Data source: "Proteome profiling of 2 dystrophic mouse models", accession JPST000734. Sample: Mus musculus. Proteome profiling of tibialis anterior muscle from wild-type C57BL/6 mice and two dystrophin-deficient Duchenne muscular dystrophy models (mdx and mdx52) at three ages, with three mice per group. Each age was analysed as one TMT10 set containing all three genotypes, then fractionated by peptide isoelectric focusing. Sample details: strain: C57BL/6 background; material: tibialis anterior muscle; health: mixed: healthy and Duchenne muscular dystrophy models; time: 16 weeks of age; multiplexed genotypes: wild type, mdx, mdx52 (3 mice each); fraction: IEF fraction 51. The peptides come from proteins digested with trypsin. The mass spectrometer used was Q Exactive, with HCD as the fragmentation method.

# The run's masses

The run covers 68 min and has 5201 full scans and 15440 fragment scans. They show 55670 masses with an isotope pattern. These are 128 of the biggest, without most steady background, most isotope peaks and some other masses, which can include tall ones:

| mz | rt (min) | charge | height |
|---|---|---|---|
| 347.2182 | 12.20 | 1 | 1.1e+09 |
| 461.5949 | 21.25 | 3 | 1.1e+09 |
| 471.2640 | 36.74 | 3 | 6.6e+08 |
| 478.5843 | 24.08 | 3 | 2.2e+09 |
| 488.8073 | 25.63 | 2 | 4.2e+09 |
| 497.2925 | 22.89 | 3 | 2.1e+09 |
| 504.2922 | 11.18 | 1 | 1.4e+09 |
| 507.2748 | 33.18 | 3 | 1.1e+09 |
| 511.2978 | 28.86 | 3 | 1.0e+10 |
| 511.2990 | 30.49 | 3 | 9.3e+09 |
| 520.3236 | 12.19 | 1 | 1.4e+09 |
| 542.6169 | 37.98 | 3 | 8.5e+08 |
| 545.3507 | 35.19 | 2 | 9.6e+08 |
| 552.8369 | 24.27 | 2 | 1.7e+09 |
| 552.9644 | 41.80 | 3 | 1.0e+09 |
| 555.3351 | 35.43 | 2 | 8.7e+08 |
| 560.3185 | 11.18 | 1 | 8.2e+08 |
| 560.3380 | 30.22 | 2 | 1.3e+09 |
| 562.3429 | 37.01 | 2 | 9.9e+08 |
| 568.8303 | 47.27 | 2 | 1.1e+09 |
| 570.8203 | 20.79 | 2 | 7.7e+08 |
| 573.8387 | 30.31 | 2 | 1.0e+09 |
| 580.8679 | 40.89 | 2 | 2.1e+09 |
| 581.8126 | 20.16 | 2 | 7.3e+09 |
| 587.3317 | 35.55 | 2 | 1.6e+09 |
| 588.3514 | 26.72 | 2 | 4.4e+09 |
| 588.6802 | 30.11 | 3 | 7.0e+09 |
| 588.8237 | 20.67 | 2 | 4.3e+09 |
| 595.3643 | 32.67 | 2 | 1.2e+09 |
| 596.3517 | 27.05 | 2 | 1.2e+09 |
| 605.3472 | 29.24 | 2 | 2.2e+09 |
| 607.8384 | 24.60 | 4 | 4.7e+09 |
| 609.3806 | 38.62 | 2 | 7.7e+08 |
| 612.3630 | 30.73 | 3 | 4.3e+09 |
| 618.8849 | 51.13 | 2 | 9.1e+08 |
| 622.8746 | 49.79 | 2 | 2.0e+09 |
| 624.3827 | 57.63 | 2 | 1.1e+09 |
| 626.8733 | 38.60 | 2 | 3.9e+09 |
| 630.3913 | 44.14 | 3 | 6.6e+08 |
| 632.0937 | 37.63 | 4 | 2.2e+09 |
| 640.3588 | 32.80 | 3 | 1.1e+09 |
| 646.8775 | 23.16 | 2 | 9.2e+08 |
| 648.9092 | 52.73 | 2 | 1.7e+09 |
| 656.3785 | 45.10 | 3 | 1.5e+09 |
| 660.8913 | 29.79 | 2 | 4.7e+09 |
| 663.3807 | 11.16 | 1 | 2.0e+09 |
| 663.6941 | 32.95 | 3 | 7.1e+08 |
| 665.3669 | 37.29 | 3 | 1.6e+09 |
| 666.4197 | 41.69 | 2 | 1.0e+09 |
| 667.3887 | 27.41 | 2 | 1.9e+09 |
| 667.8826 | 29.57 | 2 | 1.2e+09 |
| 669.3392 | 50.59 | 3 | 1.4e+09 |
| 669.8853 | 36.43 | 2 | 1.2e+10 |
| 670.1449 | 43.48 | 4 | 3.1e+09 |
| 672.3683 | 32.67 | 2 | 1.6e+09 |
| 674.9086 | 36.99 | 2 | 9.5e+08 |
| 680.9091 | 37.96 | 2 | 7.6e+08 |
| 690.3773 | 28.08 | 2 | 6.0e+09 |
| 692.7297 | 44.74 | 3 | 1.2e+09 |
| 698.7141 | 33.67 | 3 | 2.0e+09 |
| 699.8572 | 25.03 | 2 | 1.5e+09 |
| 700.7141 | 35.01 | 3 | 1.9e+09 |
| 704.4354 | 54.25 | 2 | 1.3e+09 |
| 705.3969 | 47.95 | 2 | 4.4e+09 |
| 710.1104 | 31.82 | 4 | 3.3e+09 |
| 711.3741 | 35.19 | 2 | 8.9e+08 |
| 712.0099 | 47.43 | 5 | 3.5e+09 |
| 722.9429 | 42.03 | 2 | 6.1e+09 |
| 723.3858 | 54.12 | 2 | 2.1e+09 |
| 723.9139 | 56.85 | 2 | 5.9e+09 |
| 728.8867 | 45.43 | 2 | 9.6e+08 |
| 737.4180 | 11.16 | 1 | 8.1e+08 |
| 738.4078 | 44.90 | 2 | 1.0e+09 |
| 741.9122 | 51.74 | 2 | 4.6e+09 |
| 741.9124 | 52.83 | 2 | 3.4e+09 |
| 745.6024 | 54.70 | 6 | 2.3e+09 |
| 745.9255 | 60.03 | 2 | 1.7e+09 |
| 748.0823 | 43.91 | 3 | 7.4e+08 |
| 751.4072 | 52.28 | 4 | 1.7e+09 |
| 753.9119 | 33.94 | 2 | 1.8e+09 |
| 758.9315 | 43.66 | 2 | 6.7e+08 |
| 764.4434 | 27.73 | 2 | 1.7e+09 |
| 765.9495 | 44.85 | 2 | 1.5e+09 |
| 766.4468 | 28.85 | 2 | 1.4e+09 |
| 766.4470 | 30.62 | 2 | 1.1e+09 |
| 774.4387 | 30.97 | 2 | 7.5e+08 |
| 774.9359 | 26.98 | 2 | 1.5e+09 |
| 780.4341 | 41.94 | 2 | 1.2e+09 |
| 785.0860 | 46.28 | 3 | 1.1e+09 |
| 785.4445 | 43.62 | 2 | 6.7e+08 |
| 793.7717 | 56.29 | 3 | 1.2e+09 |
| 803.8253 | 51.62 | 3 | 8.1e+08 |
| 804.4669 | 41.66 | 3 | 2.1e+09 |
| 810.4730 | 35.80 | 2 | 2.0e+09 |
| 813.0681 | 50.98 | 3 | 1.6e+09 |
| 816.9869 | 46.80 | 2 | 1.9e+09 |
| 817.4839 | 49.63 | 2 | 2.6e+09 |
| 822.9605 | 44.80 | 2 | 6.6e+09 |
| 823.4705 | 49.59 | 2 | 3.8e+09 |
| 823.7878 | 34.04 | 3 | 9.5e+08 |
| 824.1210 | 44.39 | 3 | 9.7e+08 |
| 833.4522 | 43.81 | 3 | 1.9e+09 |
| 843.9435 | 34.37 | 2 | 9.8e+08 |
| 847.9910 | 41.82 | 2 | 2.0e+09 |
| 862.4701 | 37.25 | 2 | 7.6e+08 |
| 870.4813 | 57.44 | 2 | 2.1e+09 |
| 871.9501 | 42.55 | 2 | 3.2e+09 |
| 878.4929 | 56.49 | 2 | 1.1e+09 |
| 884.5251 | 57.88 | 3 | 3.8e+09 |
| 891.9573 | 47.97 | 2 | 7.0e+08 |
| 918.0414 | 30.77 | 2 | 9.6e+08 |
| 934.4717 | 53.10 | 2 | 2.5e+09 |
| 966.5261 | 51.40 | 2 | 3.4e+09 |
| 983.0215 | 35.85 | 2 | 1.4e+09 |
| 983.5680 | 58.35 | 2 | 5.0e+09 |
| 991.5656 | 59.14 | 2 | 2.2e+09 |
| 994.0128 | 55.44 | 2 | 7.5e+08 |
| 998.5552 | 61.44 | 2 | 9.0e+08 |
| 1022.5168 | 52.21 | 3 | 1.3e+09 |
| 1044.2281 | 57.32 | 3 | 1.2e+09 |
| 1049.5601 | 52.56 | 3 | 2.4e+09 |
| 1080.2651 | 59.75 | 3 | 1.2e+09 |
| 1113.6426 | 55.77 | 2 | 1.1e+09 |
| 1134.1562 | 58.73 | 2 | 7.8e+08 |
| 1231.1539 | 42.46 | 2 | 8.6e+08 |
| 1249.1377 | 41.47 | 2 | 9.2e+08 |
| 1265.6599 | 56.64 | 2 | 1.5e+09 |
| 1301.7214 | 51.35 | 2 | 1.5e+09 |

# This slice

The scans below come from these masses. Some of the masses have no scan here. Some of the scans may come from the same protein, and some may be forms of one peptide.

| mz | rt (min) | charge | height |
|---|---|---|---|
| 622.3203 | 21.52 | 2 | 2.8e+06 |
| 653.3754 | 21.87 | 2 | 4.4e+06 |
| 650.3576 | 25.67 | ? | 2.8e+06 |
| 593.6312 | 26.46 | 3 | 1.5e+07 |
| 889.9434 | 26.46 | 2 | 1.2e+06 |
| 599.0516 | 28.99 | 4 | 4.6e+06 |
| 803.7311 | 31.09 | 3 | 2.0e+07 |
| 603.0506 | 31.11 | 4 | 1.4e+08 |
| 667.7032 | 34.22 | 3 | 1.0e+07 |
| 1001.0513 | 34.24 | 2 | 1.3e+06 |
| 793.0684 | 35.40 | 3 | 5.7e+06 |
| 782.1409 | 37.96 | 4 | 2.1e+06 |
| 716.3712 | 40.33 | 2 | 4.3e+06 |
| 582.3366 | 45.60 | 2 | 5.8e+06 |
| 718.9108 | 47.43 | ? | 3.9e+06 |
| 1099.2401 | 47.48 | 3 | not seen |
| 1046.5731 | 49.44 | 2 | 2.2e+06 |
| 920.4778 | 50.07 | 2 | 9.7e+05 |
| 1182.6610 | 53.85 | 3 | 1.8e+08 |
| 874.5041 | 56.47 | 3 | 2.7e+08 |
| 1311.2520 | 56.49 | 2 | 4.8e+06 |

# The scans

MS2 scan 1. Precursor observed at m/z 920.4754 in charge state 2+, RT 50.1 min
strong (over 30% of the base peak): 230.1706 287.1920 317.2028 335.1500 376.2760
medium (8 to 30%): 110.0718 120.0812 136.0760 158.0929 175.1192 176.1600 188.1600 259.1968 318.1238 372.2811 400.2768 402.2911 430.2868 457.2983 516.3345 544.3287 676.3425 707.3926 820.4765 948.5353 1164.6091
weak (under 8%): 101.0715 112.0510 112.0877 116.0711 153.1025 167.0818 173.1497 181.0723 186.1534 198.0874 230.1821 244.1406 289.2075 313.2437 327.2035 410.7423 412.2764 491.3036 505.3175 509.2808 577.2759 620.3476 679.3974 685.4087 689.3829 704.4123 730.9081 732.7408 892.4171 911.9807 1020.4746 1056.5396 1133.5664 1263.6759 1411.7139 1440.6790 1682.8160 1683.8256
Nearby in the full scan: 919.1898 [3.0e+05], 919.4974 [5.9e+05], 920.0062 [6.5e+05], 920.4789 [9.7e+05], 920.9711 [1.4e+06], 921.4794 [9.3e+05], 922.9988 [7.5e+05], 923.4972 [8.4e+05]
ID: (tmt)-GIGSYLQSEVIEC(cam)R
Estimated probability: 99%
Other contenders: none found
From: Titin (Ttn, A2ASS6)
Peak annotations:
Q immonium 101.0715
R-17 immonium 112.0877
Y immonium 136.0760
y1-17 158.0929
y1 175.1192
whole tag 230.1706
a1 259.1968
b1 287.1920
y2-17 318.1238
y2 335.1500
a2 372.2811
b2 400.2768
b3 457.2983
a4 516.3345
b4 544.3287
y4 577.2759
y5 676.3425
a5 679.3974
b5-18 689.3829
b5 707.3926
b6 820.4765
y7 892.4171
b7 948.5353
y8 1020.4746
y9 1133.5664
b9 1164.6091
b10 1263.6759
y12 1440.6790

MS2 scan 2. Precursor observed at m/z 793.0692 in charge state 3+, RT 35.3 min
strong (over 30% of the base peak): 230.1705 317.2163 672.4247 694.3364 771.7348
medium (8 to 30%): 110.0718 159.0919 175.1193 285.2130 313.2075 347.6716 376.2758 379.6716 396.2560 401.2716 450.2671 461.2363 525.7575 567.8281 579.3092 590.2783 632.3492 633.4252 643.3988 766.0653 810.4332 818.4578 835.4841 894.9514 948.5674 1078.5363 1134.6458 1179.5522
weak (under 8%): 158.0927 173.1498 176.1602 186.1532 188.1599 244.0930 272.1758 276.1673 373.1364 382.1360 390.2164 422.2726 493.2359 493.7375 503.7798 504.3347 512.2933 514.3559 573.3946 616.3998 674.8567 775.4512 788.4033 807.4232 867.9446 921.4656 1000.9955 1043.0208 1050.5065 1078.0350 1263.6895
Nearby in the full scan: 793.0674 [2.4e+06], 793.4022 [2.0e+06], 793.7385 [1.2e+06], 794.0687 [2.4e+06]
ID: (tmt)-M(ox)HEDINEEWISDK(tmt)TR
Estimated probability: 99%
Other contenders: none found
From: NADH-ubiquinone oxidoreductase 75 kDa subunit, mitochondrial (Ndufs1, Q91VD9)
Peak annotations:
H immonium 110.0718
y1-17 158.0927
W immonium 159.0919
y1 175.1193
whole tag 230.1705
y2 276.1673
y3^2+ 317.2163
internal NEE 373.1364
b4^2+ 379.6716
internal HED 382.1360
b2-64 450.2671
b6^2+ 493.2359
b6^2+ M+1 493.7375
y7^2+ 567.8281
b3-64 579.3092
y3-17 616.3998
y8^2+ 632.3492
y3 633.4252
b4-64 694.3364
parent-64^3+ 771.7348
b5-64 807.4232
y11^2+ 810.4332
y5-17 818.4578
y5 835.4841
y12^2+ 867.9446
b6-64 921.4656
y6 948.5674
y14^2+ 1000.9955
b7-64 1050.5065
y7 1134.6458
b8-64 1179.5522
y8 1263.6895

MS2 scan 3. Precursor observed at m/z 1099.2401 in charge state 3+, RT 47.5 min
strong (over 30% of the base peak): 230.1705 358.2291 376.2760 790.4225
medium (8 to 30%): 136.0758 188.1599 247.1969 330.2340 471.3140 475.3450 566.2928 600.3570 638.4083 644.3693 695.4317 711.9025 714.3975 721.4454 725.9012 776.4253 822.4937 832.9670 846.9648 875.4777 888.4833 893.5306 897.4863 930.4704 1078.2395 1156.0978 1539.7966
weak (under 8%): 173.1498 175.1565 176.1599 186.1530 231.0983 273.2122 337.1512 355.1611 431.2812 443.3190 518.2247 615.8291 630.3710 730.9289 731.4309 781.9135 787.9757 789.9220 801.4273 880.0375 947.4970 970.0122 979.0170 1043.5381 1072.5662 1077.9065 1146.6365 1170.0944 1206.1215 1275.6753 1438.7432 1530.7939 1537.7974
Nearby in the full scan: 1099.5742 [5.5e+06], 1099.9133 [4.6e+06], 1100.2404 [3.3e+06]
ID: (tmt)-QLENSEK(tmt)YEITYED(-h2o)GVATM(ox)YVK(tmt)
Estimated probability: 80%
Other contenders: other, 20%
From: Titin (Ttn, A2ASS6), if the peptide is right
Peak annotations:
Y immonium 136.0758
whole tag 230.1705
a1 330.2340
b1 358.2291
y1 376.2760
a2 443.3190
b2 471.3140
y2 475.3450
b3 600.3570
y3 638.4083
b7^2+ 644.3693
b4 714.3975
y4-64 721.4454
b8^2+ 725.9012
b9-17^2+ 781.9135
b9^2+ 790.4225
b5 801.4273
y5-64 822.4937
b10^2+ 846.9648
b11-18^2+ 888.4833
y6-64 893.5306
b11^2+ 897.4863
b6 930.4704
b12-18^2+ 970.0122
b12^2+ 979.0170
b13^2+ 1043.5381
parent-64^3+ 1077.9065
y9-64 1146.6365
b16^2+ 1170.0944
y10-64 1275.6753
y11-64 1438.7432
y12-64 1539.7966

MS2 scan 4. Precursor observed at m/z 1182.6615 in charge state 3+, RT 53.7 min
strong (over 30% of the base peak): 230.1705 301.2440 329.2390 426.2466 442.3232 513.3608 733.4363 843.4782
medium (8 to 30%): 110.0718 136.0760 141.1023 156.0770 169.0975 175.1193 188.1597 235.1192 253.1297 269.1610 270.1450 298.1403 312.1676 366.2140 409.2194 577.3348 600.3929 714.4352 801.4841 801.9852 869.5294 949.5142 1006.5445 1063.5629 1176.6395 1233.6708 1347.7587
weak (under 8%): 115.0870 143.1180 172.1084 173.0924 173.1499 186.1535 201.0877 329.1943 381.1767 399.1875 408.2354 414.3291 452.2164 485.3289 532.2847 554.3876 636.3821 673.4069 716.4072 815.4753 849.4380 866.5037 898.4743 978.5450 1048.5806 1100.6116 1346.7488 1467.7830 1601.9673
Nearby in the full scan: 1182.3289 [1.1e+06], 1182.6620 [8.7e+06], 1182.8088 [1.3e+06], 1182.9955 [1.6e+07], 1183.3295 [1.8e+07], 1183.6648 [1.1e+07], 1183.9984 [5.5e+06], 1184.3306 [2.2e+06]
ID: (tmt)-VLASNEYGIGLPAETAEPVK(tmt)VSEPPLPPGR
Estimated probability: 99%
Other contenders: none found
From: Titin (Ttn, A2ASS6)
Peak annotations:
Y immonium 136.0760
internal PA-28 141.1023
internal PA 169.0975
internal TA 173.0924
y1 175.1193
internal AE 201.0877
whole tag 230.1705
internal PAE 298.1403
a1 301.2440
y3-17 312.1676
y3 329.1943
b1 329.2390
internal PAET 399.1875
y4-18 408.2354
y4-17 409.2194
a2 414.3291
y4 426.2466
b2 442.3232
b3 513.3608
internal PVK(tmt) 554.3876
b4 600.3929
y6 636.3821
internal K(tmt)VSE 673.4069
b5 714.4352
y7-17 716.4072
y7 733.4363
y13^2+ 801.4841
y13^2+ M+1 801.9852
b6 843.4782
internal PVK(tmt)VSE 869.5294
y9 949.5142
a7 978.5450
b7 1006.5445
y10 1048.5806
b8 1063.5629
y19^2+ 1100.6116
b9 1176.6395
b10 1233.6708
b11 1346.7488
b11 M+1 1347.7587
y13 1601.9673

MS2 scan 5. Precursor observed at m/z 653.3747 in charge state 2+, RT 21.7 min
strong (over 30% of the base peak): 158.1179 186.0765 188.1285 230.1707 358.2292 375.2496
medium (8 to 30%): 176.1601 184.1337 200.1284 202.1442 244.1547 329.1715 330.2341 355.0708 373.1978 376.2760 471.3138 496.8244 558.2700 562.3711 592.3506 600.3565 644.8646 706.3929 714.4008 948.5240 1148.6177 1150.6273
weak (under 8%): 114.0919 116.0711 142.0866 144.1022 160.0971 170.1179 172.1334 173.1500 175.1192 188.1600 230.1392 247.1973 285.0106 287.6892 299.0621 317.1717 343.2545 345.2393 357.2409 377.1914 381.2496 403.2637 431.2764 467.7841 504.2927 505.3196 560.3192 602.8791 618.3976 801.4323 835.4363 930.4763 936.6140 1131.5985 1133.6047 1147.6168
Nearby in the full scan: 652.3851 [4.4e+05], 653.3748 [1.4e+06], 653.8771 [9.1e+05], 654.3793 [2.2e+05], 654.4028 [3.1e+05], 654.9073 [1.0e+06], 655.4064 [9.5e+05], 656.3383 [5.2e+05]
ID: (tmt)-QLENSEK(tmt)
Estimated probability: 99%
Other contenders: none found
From: Titin (Ttn, A2ASS6)
Peak annotations:
whole tag 230.1707
a1 330.2341
b1 358.2292
y1 376.2760
b2 471.3138
y2 505.3196
y3 592.3506
b3 600.3565
parent-17^2+ 644.8646
y4 706.3929
b4 714.4008
b5 801.4323
y5 835.4363
b6 930.4763
y6 948.5240

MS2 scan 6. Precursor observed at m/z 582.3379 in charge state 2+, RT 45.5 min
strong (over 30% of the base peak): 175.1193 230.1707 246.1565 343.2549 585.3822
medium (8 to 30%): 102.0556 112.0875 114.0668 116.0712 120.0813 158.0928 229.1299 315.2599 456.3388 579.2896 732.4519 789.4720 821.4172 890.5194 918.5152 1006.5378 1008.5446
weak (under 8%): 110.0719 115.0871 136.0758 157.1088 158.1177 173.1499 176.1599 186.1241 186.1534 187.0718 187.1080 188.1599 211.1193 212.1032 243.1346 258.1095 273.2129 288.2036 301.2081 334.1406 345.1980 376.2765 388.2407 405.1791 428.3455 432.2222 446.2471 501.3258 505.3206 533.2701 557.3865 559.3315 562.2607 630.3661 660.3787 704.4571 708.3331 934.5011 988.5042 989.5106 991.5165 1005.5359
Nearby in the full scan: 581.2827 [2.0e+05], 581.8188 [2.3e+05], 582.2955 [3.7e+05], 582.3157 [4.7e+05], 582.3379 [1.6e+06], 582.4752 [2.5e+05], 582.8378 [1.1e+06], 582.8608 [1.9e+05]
ID: (tmt)-IIEFGQ(deam)AR
Estimated probability: 99%
Other contenders: none found
From: Titin (Ttn, A2ASS6)
Peak annotations:
E immonium 102.0556
R-17 immonium 112.0875
F immonium 120.0813
y1-18 157.1088
y1-17 158.0928
y1 175.1193
internal GQ(deam) 187.0718
y2-17 229.1299
whole tag 230.1707
internal IE 243.1346
y2 246.1565
internal GQ(deam)A 258.1095
a1 315.2599
internal EFG 334.1406
b1 343.2549
internal FGQ(deam)A 405.1791
a2 428.3455
y4 432.2222
b2 456.3388
a3 557.3865
y5-17 562.2607
y5 579.2896
b3 585.3822
a4 704.4571
y6 708.3331
b4 732.4519
b5 789.4720
y7 821.4172
a6 890.5194
b6 918.5152

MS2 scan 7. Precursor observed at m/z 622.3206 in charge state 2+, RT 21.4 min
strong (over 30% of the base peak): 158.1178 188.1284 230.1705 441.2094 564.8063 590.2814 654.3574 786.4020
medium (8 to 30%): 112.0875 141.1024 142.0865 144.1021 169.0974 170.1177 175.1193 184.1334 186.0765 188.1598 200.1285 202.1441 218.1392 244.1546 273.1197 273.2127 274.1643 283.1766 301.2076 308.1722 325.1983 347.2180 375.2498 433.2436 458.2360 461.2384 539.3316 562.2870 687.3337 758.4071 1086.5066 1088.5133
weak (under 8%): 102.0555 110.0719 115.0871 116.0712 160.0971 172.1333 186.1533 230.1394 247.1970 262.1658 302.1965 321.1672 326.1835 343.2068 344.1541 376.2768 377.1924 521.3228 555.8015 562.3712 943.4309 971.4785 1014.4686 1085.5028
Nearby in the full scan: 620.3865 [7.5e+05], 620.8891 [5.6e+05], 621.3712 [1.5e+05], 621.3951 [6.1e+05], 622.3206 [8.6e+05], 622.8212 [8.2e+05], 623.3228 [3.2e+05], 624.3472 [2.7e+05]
ID: (tmt)-AC(cam)EPVPARD
Estimated probability: 99%
Other contenders: none found
From: Titin (Ttn, A2ASS6)
Peak annotations:
E immonium 102.0555
R-17 immonium 112.0875
whole tag 230.1705
y2-17 273.1197
a1 273.2127
b1 301.2076
internal PAR 325.1983
y3-17 344.1541
a2 433.2436
y4-17 441.2094
y4 458.2360
b2 461.2384
internal PVPAR 521.3228
b8^2+ 555.8015
a3 562.2870
b3 590.2814
y6 654.3574
b4 687.3337
a5 758.4071
b5 786.4020
y8 943.4309

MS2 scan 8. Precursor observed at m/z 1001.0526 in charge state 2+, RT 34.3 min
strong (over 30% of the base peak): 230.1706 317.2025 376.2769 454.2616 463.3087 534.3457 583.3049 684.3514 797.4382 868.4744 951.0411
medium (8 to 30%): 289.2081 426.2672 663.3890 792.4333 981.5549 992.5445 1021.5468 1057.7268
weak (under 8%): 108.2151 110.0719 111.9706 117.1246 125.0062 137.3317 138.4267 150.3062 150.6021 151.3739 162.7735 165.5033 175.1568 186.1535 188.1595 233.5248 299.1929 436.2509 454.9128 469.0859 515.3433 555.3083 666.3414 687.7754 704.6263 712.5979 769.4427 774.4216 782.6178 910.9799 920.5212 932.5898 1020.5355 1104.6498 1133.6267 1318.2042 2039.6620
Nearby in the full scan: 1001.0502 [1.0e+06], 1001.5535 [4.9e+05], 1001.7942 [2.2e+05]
ID: (tmt)-SHETLAIK(succ)EEASK(tmt)
Estimated probability: 90%
Other contenders: none found
From: Titin (Ttn, A2ASS6)
Peak annotations:
H immonium 110.0719
whole tag 230.1706
a1 289.2081
b1 317.2025
y1 376.2769
a2 426.2672
b2-18 436.2509
b2 454.2616
y2 463.3087
y3 534.3457
a3 555.3083
b3 583.3049
y4 663.3890
b4-18 666.3414
b4 684.3514
a5 769.4427
y11^2+ 774.4216
y5 792.4333
b5 797.4382
b6 868.4744
b7 981.5549
parent-17^2+ 992.5445
y6 1020.5355
y7 1133.6267

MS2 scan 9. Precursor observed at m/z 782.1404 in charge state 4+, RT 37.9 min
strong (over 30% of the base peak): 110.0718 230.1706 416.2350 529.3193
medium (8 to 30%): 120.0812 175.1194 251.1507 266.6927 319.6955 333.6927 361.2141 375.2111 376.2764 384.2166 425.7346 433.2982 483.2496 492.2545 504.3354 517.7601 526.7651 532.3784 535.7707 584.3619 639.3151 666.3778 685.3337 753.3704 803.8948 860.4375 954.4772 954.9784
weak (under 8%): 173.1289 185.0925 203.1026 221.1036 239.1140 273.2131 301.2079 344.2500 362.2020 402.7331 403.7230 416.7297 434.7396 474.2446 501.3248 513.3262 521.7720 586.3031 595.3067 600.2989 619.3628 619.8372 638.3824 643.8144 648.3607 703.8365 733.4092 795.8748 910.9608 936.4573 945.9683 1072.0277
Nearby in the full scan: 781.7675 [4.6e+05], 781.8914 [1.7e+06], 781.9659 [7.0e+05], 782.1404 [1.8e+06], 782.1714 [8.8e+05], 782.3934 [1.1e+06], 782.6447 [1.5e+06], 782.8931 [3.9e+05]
ID: (tmt)-ADIHTTDSFSTLTVENC(cam)NRNDAGK(tmt) as its M+1 isotope
Estimated probability: 99%
Other contenders: none found
From: Titin (Ttn, A2ASS6)
Peak annotations:
H immonium 110.0718
F immonium 120.0812
internal TT-18 185.0925
internal TT 203.1026
internal HT-18 221.1036
whole tag 230.1706
internal HT 239.1140
internal IH 251.1507
a1 273.2131
b1 301.2079
b4^2+ 333.6927
b5-18^2+ 375.2111
y1 376.2764
b5^2+ 384.2166
b2 416.2350
b6-18^2+ 425.7346
y2 433.2982
b6^2+ 434.7396
b7-18^2+ 483.2496
b7^2+ 492.2545
a3 501.3248
y3 504.3354
b8-18^2+ 526.7651
b3 529.3193
b8^2+ 535.7707
b9-18^2+ 600.2989
y4 619.3628
a4 638.3824
y9^2+ 639.3151
b10-18^2+ 643.8144
b4 666.3778
y10^2+ 703.8365
y5 733.4092
y11^2+ 753.3704
y12^2+ 803.8948
y13^2+ 860.4375
y14^2+ 910.9608
y15-17^2+ 945.9683
y15^2+ 954.4772
y15^2+ M+1 954.9784

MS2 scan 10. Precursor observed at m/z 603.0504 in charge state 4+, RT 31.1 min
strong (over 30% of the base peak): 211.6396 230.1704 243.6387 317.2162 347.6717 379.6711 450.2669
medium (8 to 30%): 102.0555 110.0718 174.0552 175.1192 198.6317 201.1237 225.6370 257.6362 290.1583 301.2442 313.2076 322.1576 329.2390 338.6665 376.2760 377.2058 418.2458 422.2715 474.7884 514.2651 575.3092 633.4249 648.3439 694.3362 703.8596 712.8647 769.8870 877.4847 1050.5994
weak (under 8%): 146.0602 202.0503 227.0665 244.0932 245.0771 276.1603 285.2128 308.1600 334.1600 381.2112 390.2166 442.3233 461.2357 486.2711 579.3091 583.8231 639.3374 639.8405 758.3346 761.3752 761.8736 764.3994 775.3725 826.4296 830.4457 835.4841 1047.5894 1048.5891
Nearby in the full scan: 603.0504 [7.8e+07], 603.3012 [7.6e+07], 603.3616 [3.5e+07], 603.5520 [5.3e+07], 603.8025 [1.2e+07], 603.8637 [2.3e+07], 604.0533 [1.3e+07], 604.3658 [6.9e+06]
Relative to scan 2, the neutral mass is about 31.99 Da heavier. Shared peaks include that scan's b4^2+, y1, y3, y3^2+ and y5. Shifted by that mass, divided by the ion's charge: that scan's y7^2+ to 583.8231, y8^2+ to 648.3439, y11^2+ to 826.4296.
ID: (tmt)-M(ox)HEDINEEW(diox)ISDK(tmt)TR
Estimated probability: 90%
Other contenders: none found
From: NADH-ubiquinone oxidoreductase 75 kDa subunit, mitochondrial (Ndufs1, Q91VD9)
Peak annotations:
E immonium 102.0555
H immonium 110.0718
y1 175.1192
whole tag 230.1704
b2^2+ 257.6362
y3^2+ 317.2162
b3^2+ 322.1576
b1 377.2058
b4^2+ 379.6711
y5^2+ 418.2458
b2-64 450.2669
y6^2+ 474.7884
a2 486.2711
b2 514.2651
y7-17^2+ 575.3092
b3-64 579.3091
y7^2+ 583.8231
y3 633.4249
y8-18^2+ 639.3374
y8-18^2+ M+1 639.8405
y8^2+ 648.3439
b4-64 694.3362
y9-18^2+ 703.8596
y9^2+ 712.8647
b4 758.3346
y10-17^2+ 761.3752
y10-17^2+ M+1 761.8736
y10^2+ 769.8870
y11^2+ 826.4296
y5 835.4841

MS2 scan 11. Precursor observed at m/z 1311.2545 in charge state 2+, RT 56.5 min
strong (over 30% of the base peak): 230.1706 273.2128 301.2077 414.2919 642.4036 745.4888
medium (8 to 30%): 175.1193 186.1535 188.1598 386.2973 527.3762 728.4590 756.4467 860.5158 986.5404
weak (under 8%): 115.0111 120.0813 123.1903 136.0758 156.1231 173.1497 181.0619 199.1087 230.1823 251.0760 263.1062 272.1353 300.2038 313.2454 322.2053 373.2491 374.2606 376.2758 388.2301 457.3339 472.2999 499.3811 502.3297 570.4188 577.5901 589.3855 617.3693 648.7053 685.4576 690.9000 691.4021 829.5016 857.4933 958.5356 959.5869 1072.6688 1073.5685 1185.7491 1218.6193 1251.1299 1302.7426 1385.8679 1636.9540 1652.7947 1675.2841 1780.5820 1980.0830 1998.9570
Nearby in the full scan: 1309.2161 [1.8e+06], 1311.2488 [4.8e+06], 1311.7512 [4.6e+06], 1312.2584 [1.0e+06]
ID: (tmt)-AIIDNTESYSLLIVDK(tmt)VNR
Estimated probability: 99%
Other contenders: none found
From: Titin (Ttn, A2ASS6)
Peak annotations:
Y immonium 136.0758
y1 175.1193
whole tag 230.1706
y2-17 272.1353
a1 273.2128
b1 301.2077
a2 386.2973
y3 388.2301
b2 414.2919
internal K(tmt)V 457.3339
a3 499.3811
b3 527.3762
b4 642.4036
y4-17 728.4590
y4 745.4888
b5 756.4467
a6 829.5016
b6 857.4933
y5 860.5158
a7 958.5356
y6 959.5869
b7 986.5404
y7 1072.6688
b8 1073.5685
y8 1185.7491
b9-18 1218.6193
parent-17^2+ 1302.7426
y10 1385.8679
y15 1980.0830

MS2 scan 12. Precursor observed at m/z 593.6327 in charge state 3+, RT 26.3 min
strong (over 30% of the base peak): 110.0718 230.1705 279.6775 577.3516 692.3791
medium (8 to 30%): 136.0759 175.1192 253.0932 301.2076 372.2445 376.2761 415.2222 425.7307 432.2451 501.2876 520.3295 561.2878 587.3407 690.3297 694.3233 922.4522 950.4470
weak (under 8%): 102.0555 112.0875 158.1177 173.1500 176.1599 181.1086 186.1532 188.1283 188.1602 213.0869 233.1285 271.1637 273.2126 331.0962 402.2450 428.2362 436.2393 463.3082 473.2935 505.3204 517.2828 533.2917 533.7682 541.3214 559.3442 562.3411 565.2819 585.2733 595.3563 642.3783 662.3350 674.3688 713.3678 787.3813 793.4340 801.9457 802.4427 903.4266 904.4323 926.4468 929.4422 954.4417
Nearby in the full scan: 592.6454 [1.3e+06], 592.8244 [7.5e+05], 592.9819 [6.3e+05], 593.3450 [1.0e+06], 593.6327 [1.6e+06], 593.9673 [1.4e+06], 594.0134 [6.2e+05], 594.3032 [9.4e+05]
ID: (tmt)-W(ox)EEPYHDGGSK(tmt)
Estimated probability: 90%
Other contenders: none found
From: Titin (Ttn, A2ASS6)
Peak annotations:
E immonium 102.0555
H immonium 110.0718
Y immonium 136.0759
whole tag 230.1705
internal HD 253.0932
y1 376.2761
y6^2+ 415.2222
b1 432.2451
y2 463.3082
y3 520.3295
a2 533.2917
y4-18 559.3442
b2 561.2878
y4 577.3516
a3 662.3350
y5-18 674.3688
b3 690.3297
y5 692.3791
b4 787.3813
a5 922.4522
b5 950.4470

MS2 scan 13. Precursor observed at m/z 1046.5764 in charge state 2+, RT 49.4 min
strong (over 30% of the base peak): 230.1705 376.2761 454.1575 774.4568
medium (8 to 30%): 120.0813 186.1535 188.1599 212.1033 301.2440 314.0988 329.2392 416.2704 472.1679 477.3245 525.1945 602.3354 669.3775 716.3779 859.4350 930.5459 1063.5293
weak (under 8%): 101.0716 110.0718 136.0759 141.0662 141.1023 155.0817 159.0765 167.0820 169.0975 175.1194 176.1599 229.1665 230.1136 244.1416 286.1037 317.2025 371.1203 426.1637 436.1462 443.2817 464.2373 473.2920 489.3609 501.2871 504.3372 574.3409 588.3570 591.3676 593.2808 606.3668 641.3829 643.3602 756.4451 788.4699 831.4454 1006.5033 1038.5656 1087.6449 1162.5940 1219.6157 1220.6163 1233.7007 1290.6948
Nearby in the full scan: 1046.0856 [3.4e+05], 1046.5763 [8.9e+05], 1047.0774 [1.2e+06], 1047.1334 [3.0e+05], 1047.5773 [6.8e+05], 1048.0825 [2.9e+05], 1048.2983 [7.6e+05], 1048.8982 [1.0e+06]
ID: (tmt)-VSGENE(me)FGVGVPAETK(tmt)
Estimated probability: 90%
Other contenders: none found
From: Titin (Ttn, A2ASS6)
Peak annotations:
F immonium 120.0813
internal PA-28 141.1023
internal PA 169.0975
whole tag 230.1705
a1 301.2440
b1 329.2392
y1 376.2761
b2 416.2704
b3 473.2920
y2 477.3245
a4 574.3409
y3-18 588.3570
b4 602.3354
y3 606.3668
b5 716.3779
y5-18 756.4451
y5 774.4568
a6 831.4454
b6 859.4350
y7 930.5459
b7 1006.5033
b8 1063.5293
b9 1162.5940
b10 1219.6157
b10 M+1 1220.6163
y10 1233.7007

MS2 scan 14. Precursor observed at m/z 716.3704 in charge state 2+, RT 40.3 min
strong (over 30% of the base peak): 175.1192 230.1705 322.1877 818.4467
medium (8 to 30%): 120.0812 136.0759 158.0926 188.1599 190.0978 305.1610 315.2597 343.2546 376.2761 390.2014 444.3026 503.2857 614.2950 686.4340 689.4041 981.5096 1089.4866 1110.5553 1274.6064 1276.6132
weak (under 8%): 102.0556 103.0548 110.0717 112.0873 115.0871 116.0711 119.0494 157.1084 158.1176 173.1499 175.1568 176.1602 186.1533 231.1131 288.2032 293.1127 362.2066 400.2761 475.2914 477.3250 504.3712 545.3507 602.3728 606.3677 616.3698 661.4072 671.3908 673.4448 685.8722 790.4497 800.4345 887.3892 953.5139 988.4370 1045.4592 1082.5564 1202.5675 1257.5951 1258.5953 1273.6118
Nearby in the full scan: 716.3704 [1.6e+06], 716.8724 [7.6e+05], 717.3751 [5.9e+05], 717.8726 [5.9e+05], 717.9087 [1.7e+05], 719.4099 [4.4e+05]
ID: (tmt)-LTTGSEYQ(deam)FR
Estimated probability: 99%
Other contenders: none found
From: Titin (Ttn, A2ASS6)
Peak annotations:
E immonium 102.0556
R-17 immonium 112.0873
F immonium 120.0812
Y immonium 136.0759
y1-18 157.1084
y1-17 158.0926
y1 175.1192
whole tag 230.1705
internal EY 293.1127
y2-17 305.1610
a1 315.2597
y2 322.1877
b1 343.2546
b2 444.3026
b3 545.3507
b4 602.3728
y4 614.2950
a5 661.4072
b5-18 671.3908
b5 689.4041
a6 790.4497
b6-18 800.4345
b6 818.4467
y7 887.3892
a7 953.5139
b7 981.5096
y8 988.4370
a8 1082.5564
y9 1089.4866
b8 1110.5553

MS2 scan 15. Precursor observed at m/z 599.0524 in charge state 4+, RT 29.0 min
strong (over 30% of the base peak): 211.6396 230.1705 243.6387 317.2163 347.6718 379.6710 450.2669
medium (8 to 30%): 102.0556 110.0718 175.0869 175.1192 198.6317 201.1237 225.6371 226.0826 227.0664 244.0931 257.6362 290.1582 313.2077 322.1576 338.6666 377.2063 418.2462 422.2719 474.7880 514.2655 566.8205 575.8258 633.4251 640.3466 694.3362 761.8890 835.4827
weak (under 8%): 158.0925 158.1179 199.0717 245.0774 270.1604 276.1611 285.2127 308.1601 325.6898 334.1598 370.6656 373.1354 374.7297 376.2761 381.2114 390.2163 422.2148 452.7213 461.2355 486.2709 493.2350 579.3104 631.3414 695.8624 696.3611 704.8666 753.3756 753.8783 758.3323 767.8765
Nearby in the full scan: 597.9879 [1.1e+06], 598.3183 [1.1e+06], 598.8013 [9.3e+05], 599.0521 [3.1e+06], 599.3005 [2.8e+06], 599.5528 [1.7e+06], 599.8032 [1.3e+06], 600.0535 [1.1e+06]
Compared with scan 2, this peptide measures about 15.99 Da heavier. Recurring here: that scan's b4^2+, b6^2+, y1, y3, y3^2+ and y5. Shifted by that mass, divided by the ion's charge: scan 2's y7^2+ to 575.8258, y8^2+ to 640.3466.
ID: (tmt)-M(ox)HEDINEEW(ox)ISDK(tmt)TR
Estimated probability: 90%
Other contenders: none found
From: NADH-ubiquinone oxidoreductase 75 kDa subunit, mitochondrial (Ndufs1, Q91VD9)
Peak annotations:
E immonium 102.0556
H immonium 110.0718
y1-17 158.0925
y1 175.1192
whole tag 230.1705
b2^2+ 257.6362
y3^2+ 317.2163
b3^2+ 322.1576
b4-18^2+ 370.6656
internal NEE 373.1354
y4^2+ 374.7297
b1 377.2063
b4^2+ 379.6710
y5^2+ 418.2462
b2-64 450.2669
y6^2+ 474.7880
a2 486.2709
b6^2+ 493.2350
b2 514.2655
y7-18^2+ 566.8205
y7^2+ 575.8258
b3-64 579.3104
y8-18^2+ 631.3414
y3 633.4251
y8^2+ 640.3466
b4-64 694.3362
y9-18^2+ 695.8624
y9-17^2+ 696.3611
y9^2+ 704.8666
y10-17^2+ 753.3756
y10-17^2+ M+1 753.8783
b4 758.3323
y10^2+ 761.8890
y5 835.4827

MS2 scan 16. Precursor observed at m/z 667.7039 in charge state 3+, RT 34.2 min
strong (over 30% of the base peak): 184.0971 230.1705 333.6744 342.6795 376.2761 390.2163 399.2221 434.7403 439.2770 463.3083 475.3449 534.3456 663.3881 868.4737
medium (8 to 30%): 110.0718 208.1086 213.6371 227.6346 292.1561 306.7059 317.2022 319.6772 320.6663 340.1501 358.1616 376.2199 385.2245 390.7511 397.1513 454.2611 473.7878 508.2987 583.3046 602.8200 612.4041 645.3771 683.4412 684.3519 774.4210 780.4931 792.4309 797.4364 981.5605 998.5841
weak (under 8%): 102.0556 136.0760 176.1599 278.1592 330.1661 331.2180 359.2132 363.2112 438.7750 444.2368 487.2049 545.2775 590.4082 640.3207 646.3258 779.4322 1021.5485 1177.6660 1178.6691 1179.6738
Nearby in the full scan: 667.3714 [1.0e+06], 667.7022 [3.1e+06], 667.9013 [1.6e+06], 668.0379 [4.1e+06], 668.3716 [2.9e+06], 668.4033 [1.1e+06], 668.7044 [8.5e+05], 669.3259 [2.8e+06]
The same neutral mass as scan 8, at another charge and at about the same time. Shared peaks include scan 8's b6, b7, y1, y2, y3, y4, y5 and y11^2+.
ID: (tmt)-SHETLAIK(succ)EEASK(tmt)
Estimated probability: 90%
Other contenders: none found
From: Titin (Ttn, A2ASS6)
Peak annotations:
E immonium 102.0556
H immonium 110.0718
b2^2+ 227.6346
whole tag 230.1705
b3^2+ 292.1561
b1 317.2022
internal K(succ)E-28 330.1661
b4-18^2+ 333.6744
internal K(succ)E-18 340.1501
b4^2+ 342.6795
internal K(succ)E 358.1616
y1 376.2761
b5-18^2+ 390.2163
b5^2+ 399.2221
b6^2+ 434.7403
b2 454.2611
y2 463.3083
internal K(succ)EE 487.2049
y3 534.3456
b3 583.3046
y4-18 645.3771
y4 663.3881
b4 684.3519
y11^2+ 774.4210
b5-18 779.4322
y5 792.4309
b5 797.4364
b6 868.4737
b7 981.5605

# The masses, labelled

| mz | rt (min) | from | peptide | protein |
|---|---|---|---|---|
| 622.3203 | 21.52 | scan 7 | (tmt)-AC(cam)EPVPARD | Ttn |
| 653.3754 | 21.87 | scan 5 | (tmt)-QLENSEK(tmt) | Ttn |
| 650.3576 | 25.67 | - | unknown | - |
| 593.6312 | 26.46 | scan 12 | (tmt)-W(ox)EEPYHDGGSK(tmt) | Ttn |
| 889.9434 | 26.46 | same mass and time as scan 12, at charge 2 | (tmt)-W(ox)EEPYHDGGSK(tmt) | Ttn |
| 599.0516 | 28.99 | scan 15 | (tmt)-M(ox)HEDINEEW(ox)ISDK(tmt)TR | Ndufs1 |
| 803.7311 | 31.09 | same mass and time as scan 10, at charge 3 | (tmt)-M(ox)HEDINEEW(diox)ISDK(tmt)TR | Ndufs1 |
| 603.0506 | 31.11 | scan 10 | (tmt)-M(ox)HEDINEEW(diox)ISDK(tmt)TR | Ndufs1 |
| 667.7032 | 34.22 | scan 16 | (tmt)-SHETLAIK(succ)EEASK(tmt) | Ttn |
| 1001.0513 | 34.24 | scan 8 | (tmt)-SHETLAIK(succ)EEASK(tmt) | Ttn |
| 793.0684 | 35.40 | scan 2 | (tmt)-M(ox)HEDINEEWISDK(tmt)TR | Ndufs1 |
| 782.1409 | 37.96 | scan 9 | (tmt)-ADIHTTDSFSTLTVENC(cam)NRNDAGK(tmt) as its M+1 isotope | Ttn |
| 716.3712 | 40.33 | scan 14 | (tmt)-LTTGSEYQ(deam)FR | Ttn |
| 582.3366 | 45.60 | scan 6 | (tmt)-IIEFGQ(deam)AR | Ttn |
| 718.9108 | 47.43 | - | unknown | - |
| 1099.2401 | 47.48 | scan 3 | (tmt)-QLENSEK(tmt)YEITYED(-h2o)GVATM(ox)YVK(tmt) (uncertain) | Ttn, if the peptide is right |
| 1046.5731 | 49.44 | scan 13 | (tmt)-VSGENE(me)FGVGVPAETK(tmt) | Ttn |
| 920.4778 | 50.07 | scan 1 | (tmt)-GIGSYLQSEVIEC(cam)R | Ttn |
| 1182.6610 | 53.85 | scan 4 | (tmt)-VLASNEYGIGLPAETAEPVK(tmt)VSEPPLPPGR | Ttn |
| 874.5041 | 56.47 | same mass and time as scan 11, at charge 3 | (tmt)-AIIDNTESYSLLIVDK(tmt)VNR | Ttn |
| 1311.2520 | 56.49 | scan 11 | (tmt)-AIIDNTESYSLLIVDK(tmt)VNR | Ttn |

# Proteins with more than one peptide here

- Scans 1, 4, 5, 6, 7, 8, 9, 11, 12, 13, 14 and 16: 11 peptides of Titin (Ttn, A2ASS6). These scans cover residues 27061-27090, 27340-27349, 27464-27472, 28140-28155, 30191-30214, 30650-30660, 31280-31298, 31702-31715, 33178-33185, 33397-33403 and 34778-34790 of its 35213 residues. Scan 3 may belong here too.